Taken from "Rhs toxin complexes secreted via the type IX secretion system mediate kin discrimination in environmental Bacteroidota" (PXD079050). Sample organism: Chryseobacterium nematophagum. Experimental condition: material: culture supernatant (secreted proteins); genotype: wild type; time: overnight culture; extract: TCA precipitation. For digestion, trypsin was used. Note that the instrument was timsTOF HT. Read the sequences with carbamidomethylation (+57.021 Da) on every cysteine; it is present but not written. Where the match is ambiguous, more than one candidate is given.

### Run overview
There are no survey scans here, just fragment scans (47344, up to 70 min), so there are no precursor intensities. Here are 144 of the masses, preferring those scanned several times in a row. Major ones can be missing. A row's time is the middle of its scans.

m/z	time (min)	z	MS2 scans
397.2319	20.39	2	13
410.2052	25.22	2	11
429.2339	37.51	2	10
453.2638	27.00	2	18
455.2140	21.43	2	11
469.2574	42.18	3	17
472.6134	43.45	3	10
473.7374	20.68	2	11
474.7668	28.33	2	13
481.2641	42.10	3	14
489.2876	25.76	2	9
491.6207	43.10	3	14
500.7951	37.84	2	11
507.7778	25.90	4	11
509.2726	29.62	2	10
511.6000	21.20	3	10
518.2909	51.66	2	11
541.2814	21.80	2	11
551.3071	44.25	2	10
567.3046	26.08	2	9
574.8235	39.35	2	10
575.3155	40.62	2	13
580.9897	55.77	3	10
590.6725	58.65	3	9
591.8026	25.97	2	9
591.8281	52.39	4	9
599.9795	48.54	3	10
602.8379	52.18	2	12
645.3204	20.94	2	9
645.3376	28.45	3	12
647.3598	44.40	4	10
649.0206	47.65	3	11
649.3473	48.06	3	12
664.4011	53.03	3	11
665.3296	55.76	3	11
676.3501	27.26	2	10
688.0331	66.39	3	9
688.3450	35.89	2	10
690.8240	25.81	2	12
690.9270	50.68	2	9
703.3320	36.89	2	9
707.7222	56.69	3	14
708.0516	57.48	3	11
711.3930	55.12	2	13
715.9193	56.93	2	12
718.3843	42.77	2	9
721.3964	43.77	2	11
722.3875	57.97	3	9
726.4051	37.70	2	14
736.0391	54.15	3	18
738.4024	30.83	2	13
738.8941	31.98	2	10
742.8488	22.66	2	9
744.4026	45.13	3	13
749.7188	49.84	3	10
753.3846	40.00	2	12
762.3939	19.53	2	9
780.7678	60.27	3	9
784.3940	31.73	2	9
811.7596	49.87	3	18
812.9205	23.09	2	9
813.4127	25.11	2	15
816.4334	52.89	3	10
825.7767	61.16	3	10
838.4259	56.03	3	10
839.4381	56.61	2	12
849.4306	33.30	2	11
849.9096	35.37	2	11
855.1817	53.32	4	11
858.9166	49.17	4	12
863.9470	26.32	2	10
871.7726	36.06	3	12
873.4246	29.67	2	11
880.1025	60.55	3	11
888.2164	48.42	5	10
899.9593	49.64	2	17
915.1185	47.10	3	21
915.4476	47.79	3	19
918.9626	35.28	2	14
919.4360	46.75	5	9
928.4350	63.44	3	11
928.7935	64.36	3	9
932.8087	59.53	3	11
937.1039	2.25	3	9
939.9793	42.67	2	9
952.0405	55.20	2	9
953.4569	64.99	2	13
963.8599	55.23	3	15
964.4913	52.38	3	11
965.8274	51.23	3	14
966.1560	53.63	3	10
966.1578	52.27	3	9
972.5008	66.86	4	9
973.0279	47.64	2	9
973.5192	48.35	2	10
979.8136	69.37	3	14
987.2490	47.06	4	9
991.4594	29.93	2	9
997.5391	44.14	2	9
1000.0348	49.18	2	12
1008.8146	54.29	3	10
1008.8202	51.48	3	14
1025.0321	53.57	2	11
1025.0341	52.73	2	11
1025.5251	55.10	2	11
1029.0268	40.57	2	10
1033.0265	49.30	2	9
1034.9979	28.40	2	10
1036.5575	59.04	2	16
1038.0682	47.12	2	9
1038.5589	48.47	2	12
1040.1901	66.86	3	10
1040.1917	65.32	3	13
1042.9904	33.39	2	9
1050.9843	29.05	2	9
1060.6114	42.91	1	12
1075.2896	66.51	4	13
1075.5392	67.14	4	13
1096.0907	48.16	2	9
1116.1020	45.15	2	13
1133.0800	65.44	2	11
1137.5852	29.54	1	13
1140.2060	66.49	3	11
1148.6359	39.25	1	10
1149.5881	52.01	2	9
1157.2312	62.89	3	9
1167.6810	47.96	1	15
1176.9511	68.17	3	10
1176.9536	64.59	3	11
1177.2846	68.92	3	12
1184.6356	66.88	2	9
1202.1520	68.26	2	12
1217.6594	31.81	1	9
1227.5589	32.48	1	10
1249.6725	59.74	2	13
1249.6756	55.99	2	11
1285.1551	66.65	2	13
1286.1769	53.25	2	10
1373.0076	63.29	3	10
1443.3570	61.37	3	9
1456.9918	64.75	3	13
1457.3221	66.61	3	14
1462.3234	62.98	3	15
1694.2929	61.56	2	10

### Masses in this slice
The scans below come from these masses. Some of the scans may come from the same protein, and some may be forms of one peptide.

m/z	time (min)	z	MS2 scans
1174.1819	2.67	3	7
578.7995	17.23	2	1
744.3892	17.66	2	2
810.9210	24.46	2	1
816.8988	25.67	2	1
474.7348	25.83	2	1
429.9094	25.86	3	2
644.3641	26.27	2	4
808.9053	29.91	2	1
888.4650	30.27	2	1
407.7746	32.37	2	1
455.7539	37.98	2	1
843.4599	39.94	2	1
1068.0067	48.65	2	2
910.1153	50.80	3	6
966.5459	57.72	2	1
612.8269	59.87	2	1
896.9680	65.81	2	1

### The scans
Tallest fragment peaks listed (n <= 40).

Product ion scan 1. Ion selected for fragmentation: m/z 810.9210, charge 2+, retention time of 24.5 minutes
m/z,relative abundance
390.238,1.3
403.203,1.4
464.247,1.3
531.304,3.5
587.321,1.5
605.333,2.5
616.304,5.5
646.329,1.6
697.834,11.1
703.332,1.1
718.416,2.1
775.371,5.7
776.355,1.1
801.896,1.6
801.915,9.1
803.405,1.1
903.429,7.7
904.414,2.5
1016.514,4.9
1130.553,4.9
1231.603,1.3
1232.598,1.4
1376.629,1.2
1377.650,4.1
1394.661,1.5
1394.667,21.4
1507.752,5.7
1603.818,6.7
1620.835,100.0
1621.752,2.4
Annotated peaks: 403.203 [y3], 531.304 [y4], 646.329 [y5], 775.371 [y6], 903.429 [y7], 1016.514 [y8], 1130.553 [y9], 1231.603 [y10], 616.304 [y10++], 1394.667 [y11], 697.834 [y11++], 1507.752 [y12], 390.238 [b3], 605.333 [b5], 718.416 [b6], 1377.650 [y11-NH3], 587.321 [b5-H2O], 801.915 [prec-H2O++], 1620.835 [prec], 1232.598 [y10 iso1]
Call: IIYTNIQEDKNNR
Confidence: 0.99
From: Bifunctional chorismate mutase/prephenate dehydratase (D1632_01555, A0A3M7LF21)

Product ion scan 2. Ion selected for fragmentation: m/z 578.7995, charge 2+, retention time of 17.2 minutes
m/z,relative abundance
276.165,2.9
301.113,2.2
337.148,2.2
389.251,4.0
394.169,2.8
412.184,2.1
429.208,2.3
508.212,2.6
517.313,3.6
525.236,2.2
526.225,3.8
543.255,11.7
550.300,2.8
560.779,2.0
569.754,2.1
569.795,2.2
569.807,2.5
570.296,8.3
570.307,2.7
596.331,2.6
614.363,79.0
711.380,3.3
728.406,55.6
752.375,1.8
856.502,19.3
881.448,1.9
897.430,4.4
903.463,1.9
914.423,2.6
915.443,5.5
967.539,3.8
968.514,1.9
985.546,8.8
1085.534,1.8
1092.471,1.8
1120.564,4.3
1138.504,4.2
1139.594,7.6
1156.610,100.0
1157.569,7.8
Annotated peaks: 276.165 [y2], 389.251 [y3], 517.313 [y4], 614.363 [y5], 728.406 [y6], 856.502 [y7], 985.546 [y8], 550.300 [y9++], 301.113 [b3], 429.208 [b4], 543.255 [b5], 881.448 [b8], 711.380 [y6-NH3], 967.539 [y8-H2O], 968.514 [y8-NH3], 412.184 [b4-NH3], 525.236 [b5-H2O], 526.225 [b5-NH3], 569.807 [prec-H2O++], 570.296 [prec-NH3++], 1156.610 [prec], 570.307 [prec-H2O++ iso1]
Call: GNEKNPQLTR
Confidence: 0.90
From: Threonine--tRNA ligase (thrS, A0A3M7LC46)

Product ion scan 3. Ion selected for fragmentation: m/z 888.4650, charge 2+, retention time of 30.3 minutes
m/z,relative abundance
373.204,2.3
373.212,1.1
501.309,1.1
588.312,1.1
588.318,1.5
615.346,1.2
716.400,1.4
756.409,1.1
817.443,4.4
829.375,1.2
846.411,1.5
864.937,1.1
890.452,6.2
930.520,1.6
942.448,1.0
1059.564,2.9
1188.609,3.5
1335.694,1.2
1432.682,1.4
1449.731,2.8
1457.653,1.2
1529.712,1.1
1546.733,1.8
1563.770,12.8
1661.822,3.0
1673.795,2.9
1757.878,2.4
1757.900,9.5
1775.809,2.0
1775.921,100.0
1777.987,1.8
Annotated peaks: 373.212 [y3], 501.309 [y4], 615.346 [y5], 716.400 [y6], 817.443 [y7], 930.520 [y8], 1059.564 [y9], 1188.609 [y10], 1335.694 [y11], 1449.731 [y12], 1563.770 [y13], 588.312 [b5], 846.411 [b7], 1432.682 [y12-NH3], 1546.733 [y13-NH3], 829.375 [b7-NH3], 942.448 [b8-NH3], 1775.921 [prec]
Call: IVNNFEEITTNKPEK
Confidence: 0.99
From: Large ribosomal subunit protein uL2 (rplB, A0A3M7LHS9)

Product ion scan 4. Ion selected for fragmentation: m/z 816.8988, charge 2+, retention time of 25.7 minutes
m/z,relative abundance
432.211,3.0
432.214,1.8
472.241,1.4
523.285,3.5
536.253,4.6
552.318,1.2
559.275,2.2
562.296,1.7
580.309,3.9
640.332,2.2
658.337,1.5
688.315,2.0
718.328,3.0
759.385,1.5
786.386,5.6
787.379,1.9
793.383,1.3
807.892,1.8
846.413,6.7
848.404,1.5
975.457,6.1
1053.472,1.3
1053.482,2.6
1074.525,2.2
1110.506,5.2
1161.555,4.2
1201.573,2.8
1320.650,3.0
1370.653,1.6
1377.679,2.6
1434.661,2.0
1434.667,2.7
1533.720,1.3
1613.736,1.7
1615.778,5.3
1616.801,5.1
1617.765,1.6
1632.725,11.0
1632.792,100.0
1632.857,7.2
Annotated peaks: 536.253 [y5], 846.413 [y8], 975.457 [y9], 1074.525 [y10], 1161.555 [y11], 1434.661 [y14], 1533.720 [y15], 472.241 [b5], 559.275 [b6], 658.337 [b7], 787.379 [b8], 1370.653 [y14-CH4SO], 640.332 [b7-H2O], 759.385 [a8], 807.892 [prec-H2O++], 1632.792 [prec]
Call: VVSGESVEPNVGNAM[Oxidation]K
Confidence: 0.90
From: Large ribosomal subunit protein uL2 (rplB, A0A3M7LHS9)

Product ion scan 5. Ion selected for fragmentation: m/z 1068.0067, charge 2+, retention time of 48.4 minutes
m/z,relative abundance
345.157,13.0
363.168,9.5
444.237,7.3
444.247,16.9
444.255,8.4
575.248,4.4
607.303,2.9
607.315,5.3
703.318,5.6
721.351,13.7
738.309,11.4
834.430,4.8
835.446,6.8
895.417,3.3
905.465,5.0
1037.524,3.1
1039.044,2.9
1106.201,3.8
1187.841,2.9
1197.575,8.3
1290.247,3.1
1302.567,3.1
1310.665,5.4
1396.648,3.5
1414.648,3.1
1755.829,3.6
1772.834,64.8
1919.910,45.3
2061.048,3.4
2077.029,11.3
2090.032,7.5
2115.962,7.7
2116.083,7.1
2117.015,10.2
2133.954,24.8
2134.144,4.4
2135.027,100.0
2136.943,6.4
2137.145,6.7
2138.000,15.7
Annotated peaks: 444.247 [y4], 607.303 [y5], 721.351 [y6], 834.430 [y7], 905.465 [y8], 1197.575 [y10], 1310.665 [y11], 1772.834 [y15], 1919.910 [y16], 363.168 [b3], 575.248 [b5], 738.309 [b6], 1414.648 [b12], 1755.829 [y15-NH3], 345.157 [b3-H2O], 1396.648 [b12-H2O]
Call: NTFPDYSLEYAINYPEAK
Confidence: 0.99
From: DNA-binding response regulator (D1632_06150, A0A3M7LAK0)

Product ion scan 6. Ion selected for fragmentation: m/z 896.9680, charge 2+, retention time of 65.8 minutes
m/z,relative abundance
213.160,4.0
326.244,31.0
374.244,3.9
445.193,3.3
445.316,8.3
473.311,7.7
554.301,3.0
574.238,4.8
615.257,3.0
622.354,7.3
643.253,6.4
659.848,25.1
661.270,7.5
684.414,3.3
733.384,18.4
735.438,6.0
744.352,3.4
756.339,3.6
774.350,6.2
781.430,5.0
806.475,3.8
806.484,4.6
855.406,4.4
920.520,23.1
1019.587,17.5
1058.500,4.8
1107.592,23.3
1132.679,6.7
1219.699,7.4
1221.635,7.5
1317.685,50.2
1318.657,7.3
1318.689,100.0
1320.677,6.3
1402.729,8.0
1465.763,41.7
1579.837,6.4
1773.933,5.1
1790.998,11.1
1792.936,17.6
Annotated peaks: 622.354 [y5], 735.438 [y6], 806.475 [y7], 920.520 [y8], 1019.587 [y9], 1132.679 [y10], 1219.699 [y11], 445.193 [b4], 574.238 [b5], 661.270 [b6], 774.350 [b7], 1058.500 [b10], 643.253 [b6-H2O], 756.339 [b7-H2O], 855.406 [b8-H2O], 1792.936 [prec]
Call: LSDEESLVNAINTIFK
Confidence: 0.99
From: DNA-binding response regulator (D1632_06150, A0A3M7LAK0)
Probable second peptide in the scan: IVLFPNPVENMLYIK (2+), giving 213.160 [b2], 326.244 [b3], 473.311 [b4], 781.430 [y6], 1317.685 [y11]

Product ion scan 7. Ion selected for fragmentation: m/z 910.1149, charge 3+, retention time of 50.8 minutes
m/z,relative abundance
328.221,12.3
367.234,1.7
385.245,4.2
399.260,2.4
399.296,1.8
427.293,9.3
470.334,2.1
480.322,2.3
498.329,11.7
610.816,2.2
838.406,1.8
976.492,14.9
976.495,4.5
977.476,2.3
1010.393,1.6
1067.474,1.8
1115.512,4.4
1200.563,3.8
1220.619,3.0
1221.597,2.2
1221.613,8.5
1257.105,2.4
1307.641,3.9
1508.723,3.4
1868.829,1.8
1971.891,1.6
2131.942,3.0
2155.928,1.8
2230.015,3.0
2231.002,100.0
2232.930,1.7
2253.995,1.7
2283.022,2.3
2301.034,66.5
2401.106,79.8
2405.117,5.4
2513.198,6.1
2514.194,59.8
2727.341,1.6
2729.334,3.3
Annotated peaks: none
Call: not identified
Part of the spectrum fits: TLIVAPYTTHCYSPFPTQCLMVK (3+), giving 328.221 [b3], 427.293 [b4], 498.329 [b5], 976.495 [y8], 1220.619 [y10], 1307.641 [y11], 2230.015 [y18], 2513.198 [y21]

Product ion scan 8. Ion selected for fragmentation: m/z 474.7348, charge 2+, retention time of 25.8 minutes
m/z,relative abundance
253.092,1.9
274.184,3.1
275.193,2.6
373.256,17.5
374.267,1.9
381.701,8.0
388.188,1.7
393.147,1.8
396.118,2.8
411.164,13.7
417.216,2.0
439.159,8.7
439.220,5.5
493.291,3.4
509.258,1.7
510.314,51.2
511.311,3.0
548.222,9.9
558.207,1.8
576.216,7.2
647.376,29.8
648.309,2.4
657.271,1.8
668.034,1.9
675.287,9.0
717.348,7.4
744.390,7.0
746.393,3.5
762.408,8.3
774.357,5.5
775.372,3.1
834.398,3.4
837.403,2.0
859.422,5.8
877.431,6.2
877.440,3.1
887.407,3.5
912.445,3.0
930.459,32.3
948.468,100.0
Annotated peaks: 274.184 [y2], 373.256 [y3], 510.314 [y4], 647.376 [y5], 762.408 [y6], 381.701 [y6++], 877.431 [y7], 439.220 [y7++], 439.159 [b4], 576.216 [b5], 675.287 [b6], 774.357 [b7], 493.291 [y4-NH3], 744.390 [y6-H2O], 859.422 [y7-H2O], 558.207 [b5-H2O], 657.271 [b6-H2O], 411.164 [a4], 548.222 [a5], 948.468 [prec], 253.092 [internal-DH]
Call: ADDHHVVR
Confidence: 0.99
From: DNA-binding response regulator (D1632_06150, A0A3M7LAK0)

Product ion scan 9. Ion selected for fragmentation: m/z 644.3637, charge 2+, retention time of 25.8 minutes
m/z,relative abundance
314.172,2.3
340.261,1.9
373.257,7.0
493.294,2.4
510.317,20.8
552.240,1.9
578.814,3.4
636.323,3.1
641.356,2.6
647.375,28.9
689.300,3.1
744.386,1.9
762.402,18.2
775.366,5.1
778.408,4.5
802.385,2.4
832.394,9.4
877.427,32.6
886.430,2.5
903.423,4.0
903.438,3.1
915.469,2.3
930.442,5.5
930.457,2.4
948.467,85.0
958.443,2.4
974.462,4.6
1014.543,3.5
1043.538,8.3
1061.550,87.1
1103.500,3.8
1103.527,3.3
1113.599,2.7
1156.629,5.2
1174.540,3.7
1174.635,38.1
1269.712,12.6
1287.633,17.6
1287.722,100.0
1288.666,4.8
Against scan 8, the neutral mass is about 339.26 Da heavier. Recurring here: scan 8's y3, y4, y5, y6 and y7. Moved by the same mass: that scan's b4 to 778.408 (b7 here), b5 to 915.469 (b8 here), b6 to 1014.543 (b9 here), b7 to 1113.599 (b10 here).
Annotated peaks: 373.257 [y3], 510.317 [y4], 647.375 [y5], 762.402 [y6], 877.427 [y7], 948.467 [y8], 1061.550 [y9], 1174.635 [y10], 340.261 [b3], 641.356 [b6], 778.408 [b7], 915.469 [b8], 1014.543 [b9], 1113.599 [b10], 493.294 [y4-NH3], 744.386 [y6-H2O], 930.457 [y8-H2O], 1043.538 [y9-H2O], 1156.629 [y10-H2O], 578.814 [y10-H2O++], 1287.722 [prec]
Call: ILIADDHHVVR
Confidence: 0.99
From: DNA-binding response regulator (D1632_06150, A0A3M7LAK0)

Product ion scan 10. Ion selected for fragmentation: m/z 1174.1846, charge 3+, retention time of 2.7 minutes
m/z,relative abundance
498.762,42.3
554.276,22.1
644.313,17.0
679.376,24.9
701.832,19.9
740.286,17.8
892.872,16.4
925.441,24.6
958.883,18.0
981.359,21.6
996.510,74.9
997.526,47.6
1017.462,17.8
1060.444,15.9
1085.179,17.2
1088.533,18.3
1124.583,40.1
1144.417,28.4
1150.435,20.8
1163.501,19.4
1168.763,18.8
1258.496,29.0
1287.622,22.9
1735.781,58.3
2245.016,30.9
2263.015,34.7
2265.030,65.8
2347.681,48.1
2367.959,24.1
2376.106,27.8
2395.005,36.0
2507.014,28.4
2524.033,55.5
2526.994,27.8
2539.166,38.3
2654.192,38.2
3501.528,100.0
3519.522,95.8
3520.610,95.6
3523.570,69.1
Annotated peaks: none
Call: not identified
Part of the spectrum fits: ESFSNDWDYIDNGQIEGFDYQPGYEYVLR (3+), giving 679.376 [y5], 981.359 [b8], 996.510 [y8], 1144.417 [b9], 2376.106 [y20], 2524.033 [b21], 2539.166 [y21], 2654.192 [y22]

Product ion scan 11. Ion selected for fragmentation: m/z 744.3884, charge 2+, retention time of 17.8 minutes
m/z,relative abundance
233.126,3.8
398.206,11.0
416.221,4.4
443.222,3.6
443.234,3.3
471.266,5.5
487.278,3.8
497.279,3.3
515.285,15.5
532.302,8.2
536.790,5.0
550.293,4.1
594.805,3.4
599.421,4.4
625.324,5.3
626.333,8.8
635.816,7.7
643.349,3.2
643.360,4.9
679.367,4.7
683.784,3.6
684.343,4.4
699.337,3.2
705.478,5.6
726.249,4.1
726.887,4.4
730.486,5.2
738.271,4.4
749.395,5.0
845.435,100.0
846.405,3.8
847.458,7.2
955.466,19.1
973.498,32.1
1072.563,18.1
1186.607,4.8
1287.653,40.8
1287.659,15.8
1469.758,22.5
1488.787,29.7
Annotated peaks: 532.302 [y4], 845.435 [y7], 973.498 [y8], 1072.563 [y9], 536.790 [y9++], 1186.607 [y10], 1287.653 [y11], 416.221 [b4], 515.285 [b5], 643.349 [b6], 635.816 [y11-NH3++], 398.206 [b4-H2O], 497.279 [b5-H2O], 625.324 [b6-H2O], 443.222 [internal-TNVQ], 699.337 [internal-PSEEQK]
Call: TVTNVQPSEEQKK
Confidence: 0.99
From: Bifunctional purine biosynthesis protein PurH (purH, A0A3M7LAK7)

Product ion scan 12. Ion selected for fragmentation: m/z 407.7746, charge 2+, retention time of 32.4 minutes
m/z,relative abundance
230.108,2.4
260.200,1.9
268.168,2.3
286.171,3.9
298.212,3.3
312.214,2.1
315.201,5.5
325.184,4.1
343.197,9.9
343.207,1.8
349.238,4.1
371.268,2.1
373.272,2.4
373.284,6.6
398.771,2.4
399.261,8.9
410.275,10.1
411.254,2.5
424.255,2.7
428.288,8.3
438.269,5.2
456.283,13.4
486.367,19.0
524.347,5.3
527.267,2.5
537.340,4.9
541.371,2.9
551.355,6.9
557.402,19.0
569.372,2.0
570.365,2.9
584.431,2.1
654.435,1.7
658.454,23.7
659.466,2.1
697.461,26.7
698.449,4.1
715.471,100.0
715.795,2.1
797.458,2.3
Annotated peaks: 260.200 [y2], 373.284 [y3], 486.367 [y4], 557.402 [y5], 658.454 [y6], 715.471 [y7], 697.461 [y7-H2O], 698.449 [y7-NH3], 349.238 [y7-H2O++], 424.255 [b5-H2O], 537.340 [b6-H2O], 398.771 [prec-H2O++], 399.261 [prec-NH3++], 298.212 [internal-ALI], 343.197 [internal-GTAL]
Call: VGTALILK
Confidence: 0.99
From: DNA-binding response regulator (D1632_06150, A0A3M7LAK0)

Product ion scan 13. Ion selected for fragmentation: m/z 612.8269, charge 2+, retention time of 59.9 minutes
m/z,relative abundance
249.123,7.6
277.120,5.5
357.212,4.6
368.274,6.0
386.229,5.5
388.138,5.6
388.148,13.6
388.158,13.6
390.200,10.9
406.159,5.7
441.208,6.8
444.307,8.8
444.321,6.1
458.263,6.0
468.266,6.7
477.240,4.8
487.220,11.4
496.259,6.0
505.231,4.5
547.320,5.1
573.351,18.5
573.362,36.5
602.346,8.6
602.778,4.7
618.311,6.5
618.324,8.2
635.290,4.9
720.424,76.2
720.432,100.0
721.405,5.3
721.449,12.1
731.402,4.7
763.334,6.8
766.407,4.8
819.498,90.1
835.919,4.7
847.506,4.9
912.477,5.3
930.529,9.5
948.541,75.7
Annotated peaks: 444.321 [y4], 573.362 [y5], 720.432 [y6], 819.498 [y7], 948.541 [y8], 277.120 [b2], 406.159 [b3], 505.231 [b4], 930.529 [y8-H2O], 388.148 [b3-H2O], 487.220 [b4-H2O], 763.334 [b6-H2O], 249.123 [a2]
Call: EFEVFELLAK
Confidence: 0.99
From: DNA-binding response regulator (D1632_06150, A0A3M7LAK0)

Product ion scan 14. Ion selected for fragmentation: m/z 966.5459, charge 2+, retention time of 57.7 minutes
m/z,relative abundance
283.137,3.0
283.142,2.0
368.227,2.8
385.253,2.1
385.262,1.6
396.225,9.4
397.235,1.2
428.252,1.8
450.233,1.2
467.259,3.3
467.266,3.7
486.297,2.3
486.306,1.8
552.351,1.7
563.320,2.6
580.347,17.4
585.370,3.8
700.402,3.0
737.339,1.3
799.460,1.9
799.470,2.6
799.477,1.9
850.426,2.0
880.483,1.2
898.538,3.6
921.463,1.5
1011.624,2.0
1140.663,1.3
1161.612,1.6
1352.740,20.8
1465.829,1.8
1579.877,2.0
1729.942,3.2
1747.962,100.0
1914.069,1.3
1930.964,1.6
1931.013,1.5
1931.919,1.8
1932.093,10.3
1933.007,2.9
Annotated peaks: 385.253 [y3], 486.306 [y4], 585.370 [y5], 700.402 [y6], 799.470 [y7], 898.538 [y8], 1011.624 [y9], 1140.663 [y10], 1352.740 [y12], 1465.829 [y13], 1579.877 [y14], 1747.962 [y16], 467.259 [b5], 580.347 [b6], 921.463 [b9], 368.227 [y3-NH3], 1729.942 [y16-H2O], 450.233 [b5-NH3], 563.320 [b6-NH3], 552.351 [a6], 1932.093 [prec], 283.142 [internal-PAN], 396.225 [internal-IPAN]
Call: AIPANLPDEIVVDVTPLR
Confidence: 0.99
From: Large ribosomal subunit protein bL25 (rplY, A0A3M7TBM1)

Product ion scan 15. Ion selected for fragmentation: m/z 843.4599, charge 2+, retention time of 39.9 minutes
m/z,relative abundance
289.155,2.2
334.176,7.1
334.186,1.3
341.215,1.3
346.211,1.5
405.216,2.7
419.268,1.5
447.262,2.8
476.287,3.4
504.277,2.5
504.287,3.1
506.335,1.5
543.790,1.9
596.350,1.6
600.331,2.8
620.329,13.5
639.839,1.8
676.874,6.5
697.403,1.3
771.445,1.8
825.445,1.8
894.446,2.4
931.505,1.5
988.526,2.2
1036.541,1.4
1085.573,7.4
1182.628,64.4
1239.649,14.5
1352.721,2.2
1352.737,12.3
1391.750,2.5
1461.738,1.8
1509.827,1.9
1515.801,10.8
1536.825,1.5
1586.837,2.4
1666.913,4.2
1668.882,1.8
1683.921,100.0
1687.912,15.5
Annotated peaks: 346.211 [y4], 596.350 [y6], 697.403 [y7], 931.505 [y9], 988.526 [y10], 1085.573 [y11], 1182.628 [y12], 1239.649 [y13], 620.329 [y13++], 1352.737 [y14], 676.874 [y14++], 1515.801 [y15], 1586.837 [y16], 334.176 [b3], 447.262 [b4], 504.277 [b5], 419.268 [a4], 476.287 [a5], 405.216 [internal-AYLG]
Call: VAYLGPPGSFTHLAAGK
Confidence: 0.99
From: Bifunctional chorismate mutase/prephenate dehydratase (D1632_01555, A0A3M7LF21)

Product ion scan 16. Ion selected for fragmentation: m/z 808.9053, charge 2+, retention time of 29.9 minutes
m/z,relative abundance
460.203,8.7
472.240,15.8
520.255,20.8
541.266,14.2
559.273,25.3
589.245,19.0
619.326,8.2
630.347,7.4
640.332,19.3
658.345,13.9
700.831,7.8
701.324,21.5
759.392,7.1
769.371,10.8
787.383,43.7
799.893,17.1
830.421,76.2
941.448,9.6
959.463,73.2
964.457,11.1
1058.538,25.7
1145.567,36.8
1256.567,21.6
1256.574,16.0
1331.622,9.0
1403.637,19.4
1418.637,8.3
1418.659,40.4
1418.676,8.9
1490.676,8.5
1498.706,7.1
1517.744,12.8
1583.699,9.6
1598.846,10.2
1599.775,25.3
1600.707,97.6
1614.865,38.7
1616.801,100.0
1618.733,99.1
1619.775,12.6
Relative to scan 4, this peptide measures about 15.99 Da lighter. Recurring here: scan 4's b5, b6, b7 and b8. Moved by the same mass: scan 4's y5 to 520.255, y8 to 830.421, y9 to 959.463, y10 to 1058.538, y11 to 1145.567.
Annotated peaks: 520.255 [y5], 619.326 [y6], 830.421 [y8], 959.463 [y9], 1058.538 [y10], 1145.567 [y11], 1331.622 [y13], 1418.659 [y14], 1517.744 [y15], 472.240 [b5], 559.273 [b6], 658.345 [b7], 787.383 [b8], 941.448 [y9-H2O], 700.831 [y14-H2O++], 701.324 [y14-NH3++], 541.266 [b6-H2O], 640.332 [b7-H2O], 769.371 [b8-H2O], 630.347 [a7], 759.392 [a8], 799.893 [prec-H2O++], 1616.801 [prec]
Call: VVSGESVEPNVGNAMK
Confidence: 0.99
From: Large ribosomal subunit protein uL2 (rplB, A0A3M7LHS9)

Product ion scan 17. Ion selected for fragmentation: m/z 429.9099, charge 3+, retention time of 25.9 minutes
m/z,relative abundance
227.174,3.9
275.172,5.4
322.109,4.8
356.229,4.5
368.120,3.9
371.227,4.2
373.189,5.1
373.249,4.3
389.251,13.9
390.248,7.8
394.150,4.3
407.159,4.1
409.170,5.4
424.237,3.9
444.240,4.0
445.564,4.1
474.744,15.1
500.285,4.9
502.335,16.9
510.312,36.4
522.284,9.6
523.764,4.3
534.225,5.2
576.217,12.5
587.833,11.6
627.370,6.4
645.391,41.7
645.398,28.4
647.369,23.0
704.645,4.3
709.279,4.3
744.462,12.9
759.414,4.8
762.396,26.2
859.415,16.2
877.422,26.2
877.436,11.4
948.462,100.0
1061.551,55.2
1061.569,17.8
Same neutral mass as scan 9, at another charge and at about the same time. Shared peaks include that scan's y3, y4, y5, y6, y7, y8 and y9.
Annotated peaks: 373.249 [y3], 510.312 [y4], 647.369 [y5], 762.396 [y6], 877.422 [y7], 948.462 [y8], 1061.551 [y9], 227.174 [b2], 356.229 [y3-NH3], 373.189 [y6-NH3++], 859.415 [y7-H2O], 424.237 [prec-NH3+++], 368.120 [internal-DDH]
Call: ILIADDHHVVR
Confidence: 0.99
From: DNA-binding response regulator (D1632_06150, A0A3M7LAK0)

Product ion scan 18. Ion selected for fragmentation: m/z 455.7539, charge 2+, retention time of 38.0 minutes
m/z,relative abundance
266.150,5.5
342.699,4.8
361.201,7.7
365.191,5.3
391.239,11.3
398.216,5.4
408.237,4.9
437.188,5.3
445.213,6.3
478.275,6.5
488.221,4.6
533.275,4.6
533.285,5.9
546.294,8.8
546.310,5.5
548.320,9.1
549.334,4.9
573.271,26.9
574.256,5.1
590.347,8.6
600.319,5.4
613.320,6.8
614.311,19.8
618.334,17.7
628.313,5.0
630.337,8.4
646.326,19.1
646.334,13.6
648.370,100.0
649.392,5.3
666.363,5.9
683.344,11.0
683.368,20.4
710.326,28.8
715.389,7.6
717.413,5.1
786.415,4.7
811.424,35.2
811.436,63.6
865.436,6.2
Annotated peaks: 391.239 [y3], 478.275 [y4], 648.370 [y6], 811.436 [y7]
Call: VYGISFPK
Confidence: 0.99
From: Threonine--tRNA ligase (thrS, A0A3M7LC46)

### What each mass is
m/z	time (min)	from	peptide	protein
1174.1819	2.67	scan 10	unlabelled	-
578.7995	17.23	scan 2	GNEKNPQLTR	thrS
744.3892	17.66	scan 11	TVTNVQPSEEQKK	purH
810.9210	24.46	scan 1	IIYTNIQEDKNNR	Bifunctional chorismate mutase/prephenate dehydratase (A0A3M7LF21)
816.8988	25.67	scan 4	VVSGESVEPNVGNAM[Oxidation]K	rplB
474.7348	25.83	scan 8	ADDHHVVR	DNA-binding response regulator (A0A3M7LAK0)
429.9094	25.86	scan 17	ILIADDHHVVR	DNA-binding response regulator (A0A3M7LAK0)
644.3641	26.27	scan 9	ILIADDHHVVR	DNA-binding response regulator (A0A3M7LAK0)
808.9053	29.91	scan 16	VVSGESVEPNVGNAMK	rplB
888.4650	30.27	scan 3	IVNNFEEITTNKPEK	rplB
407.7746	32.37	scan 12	VGTALILK	DNA-binding response regulator (A0A3M7LAK0)
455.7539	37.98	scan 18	VYGISFPK	thrS
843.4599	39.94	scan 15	VAYLGPPGSFTHLAAGK	Bifunctional chorismate mutase/prephenate dehydratase (A0A3M7LF21)
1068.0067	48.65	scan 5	NTFPDYSLEYAINYPEAK	DNA-binding response regulator (A0A3M7LAK0)
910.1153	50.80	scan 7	unlabelled	-
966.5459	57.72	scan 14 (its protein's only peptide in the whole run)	AIPANLPDEIVVDVTPLR	rplY (rests on one peptide)
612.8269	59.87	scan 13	EFEVFELLAK	DNA-binding response regulator (A0A3M7LAK0)
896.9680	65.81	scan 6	LSDEESLVNAINTIFK	DNA-binding response regulator (A0A3M7LAK0)

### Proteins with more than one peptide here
- Scans 1 and 15: 2 peptides of Bifunctional chorismate mutase/prephenate dehydratase (D1632_01555, A0A3M7LF21). These scans cover residues 39-55 and 194-206 of its 216 residues.
- Scans 2 and 18: 2 peptides of Threonine--tRNA ligase (thrS, A0A3M7LC46). These scans cover residues 205-222 of its 639 residues.
- Scans 3, 4 and 16: 2 peptides of Large ribosomal subunit protein uL2 (rplB, A0A3M7LHS9). These scans cover residues 17-31 and 116-131 of its 273 residues.
- Scans 5, 6, 8, 9, 12, 13 and 17: 6 peptides of DNA-binding response regulator (D1632_06150, A0A3M7LAK0). These scans cover residues 5-41, 105-120 and 150-159 of its 204 residues.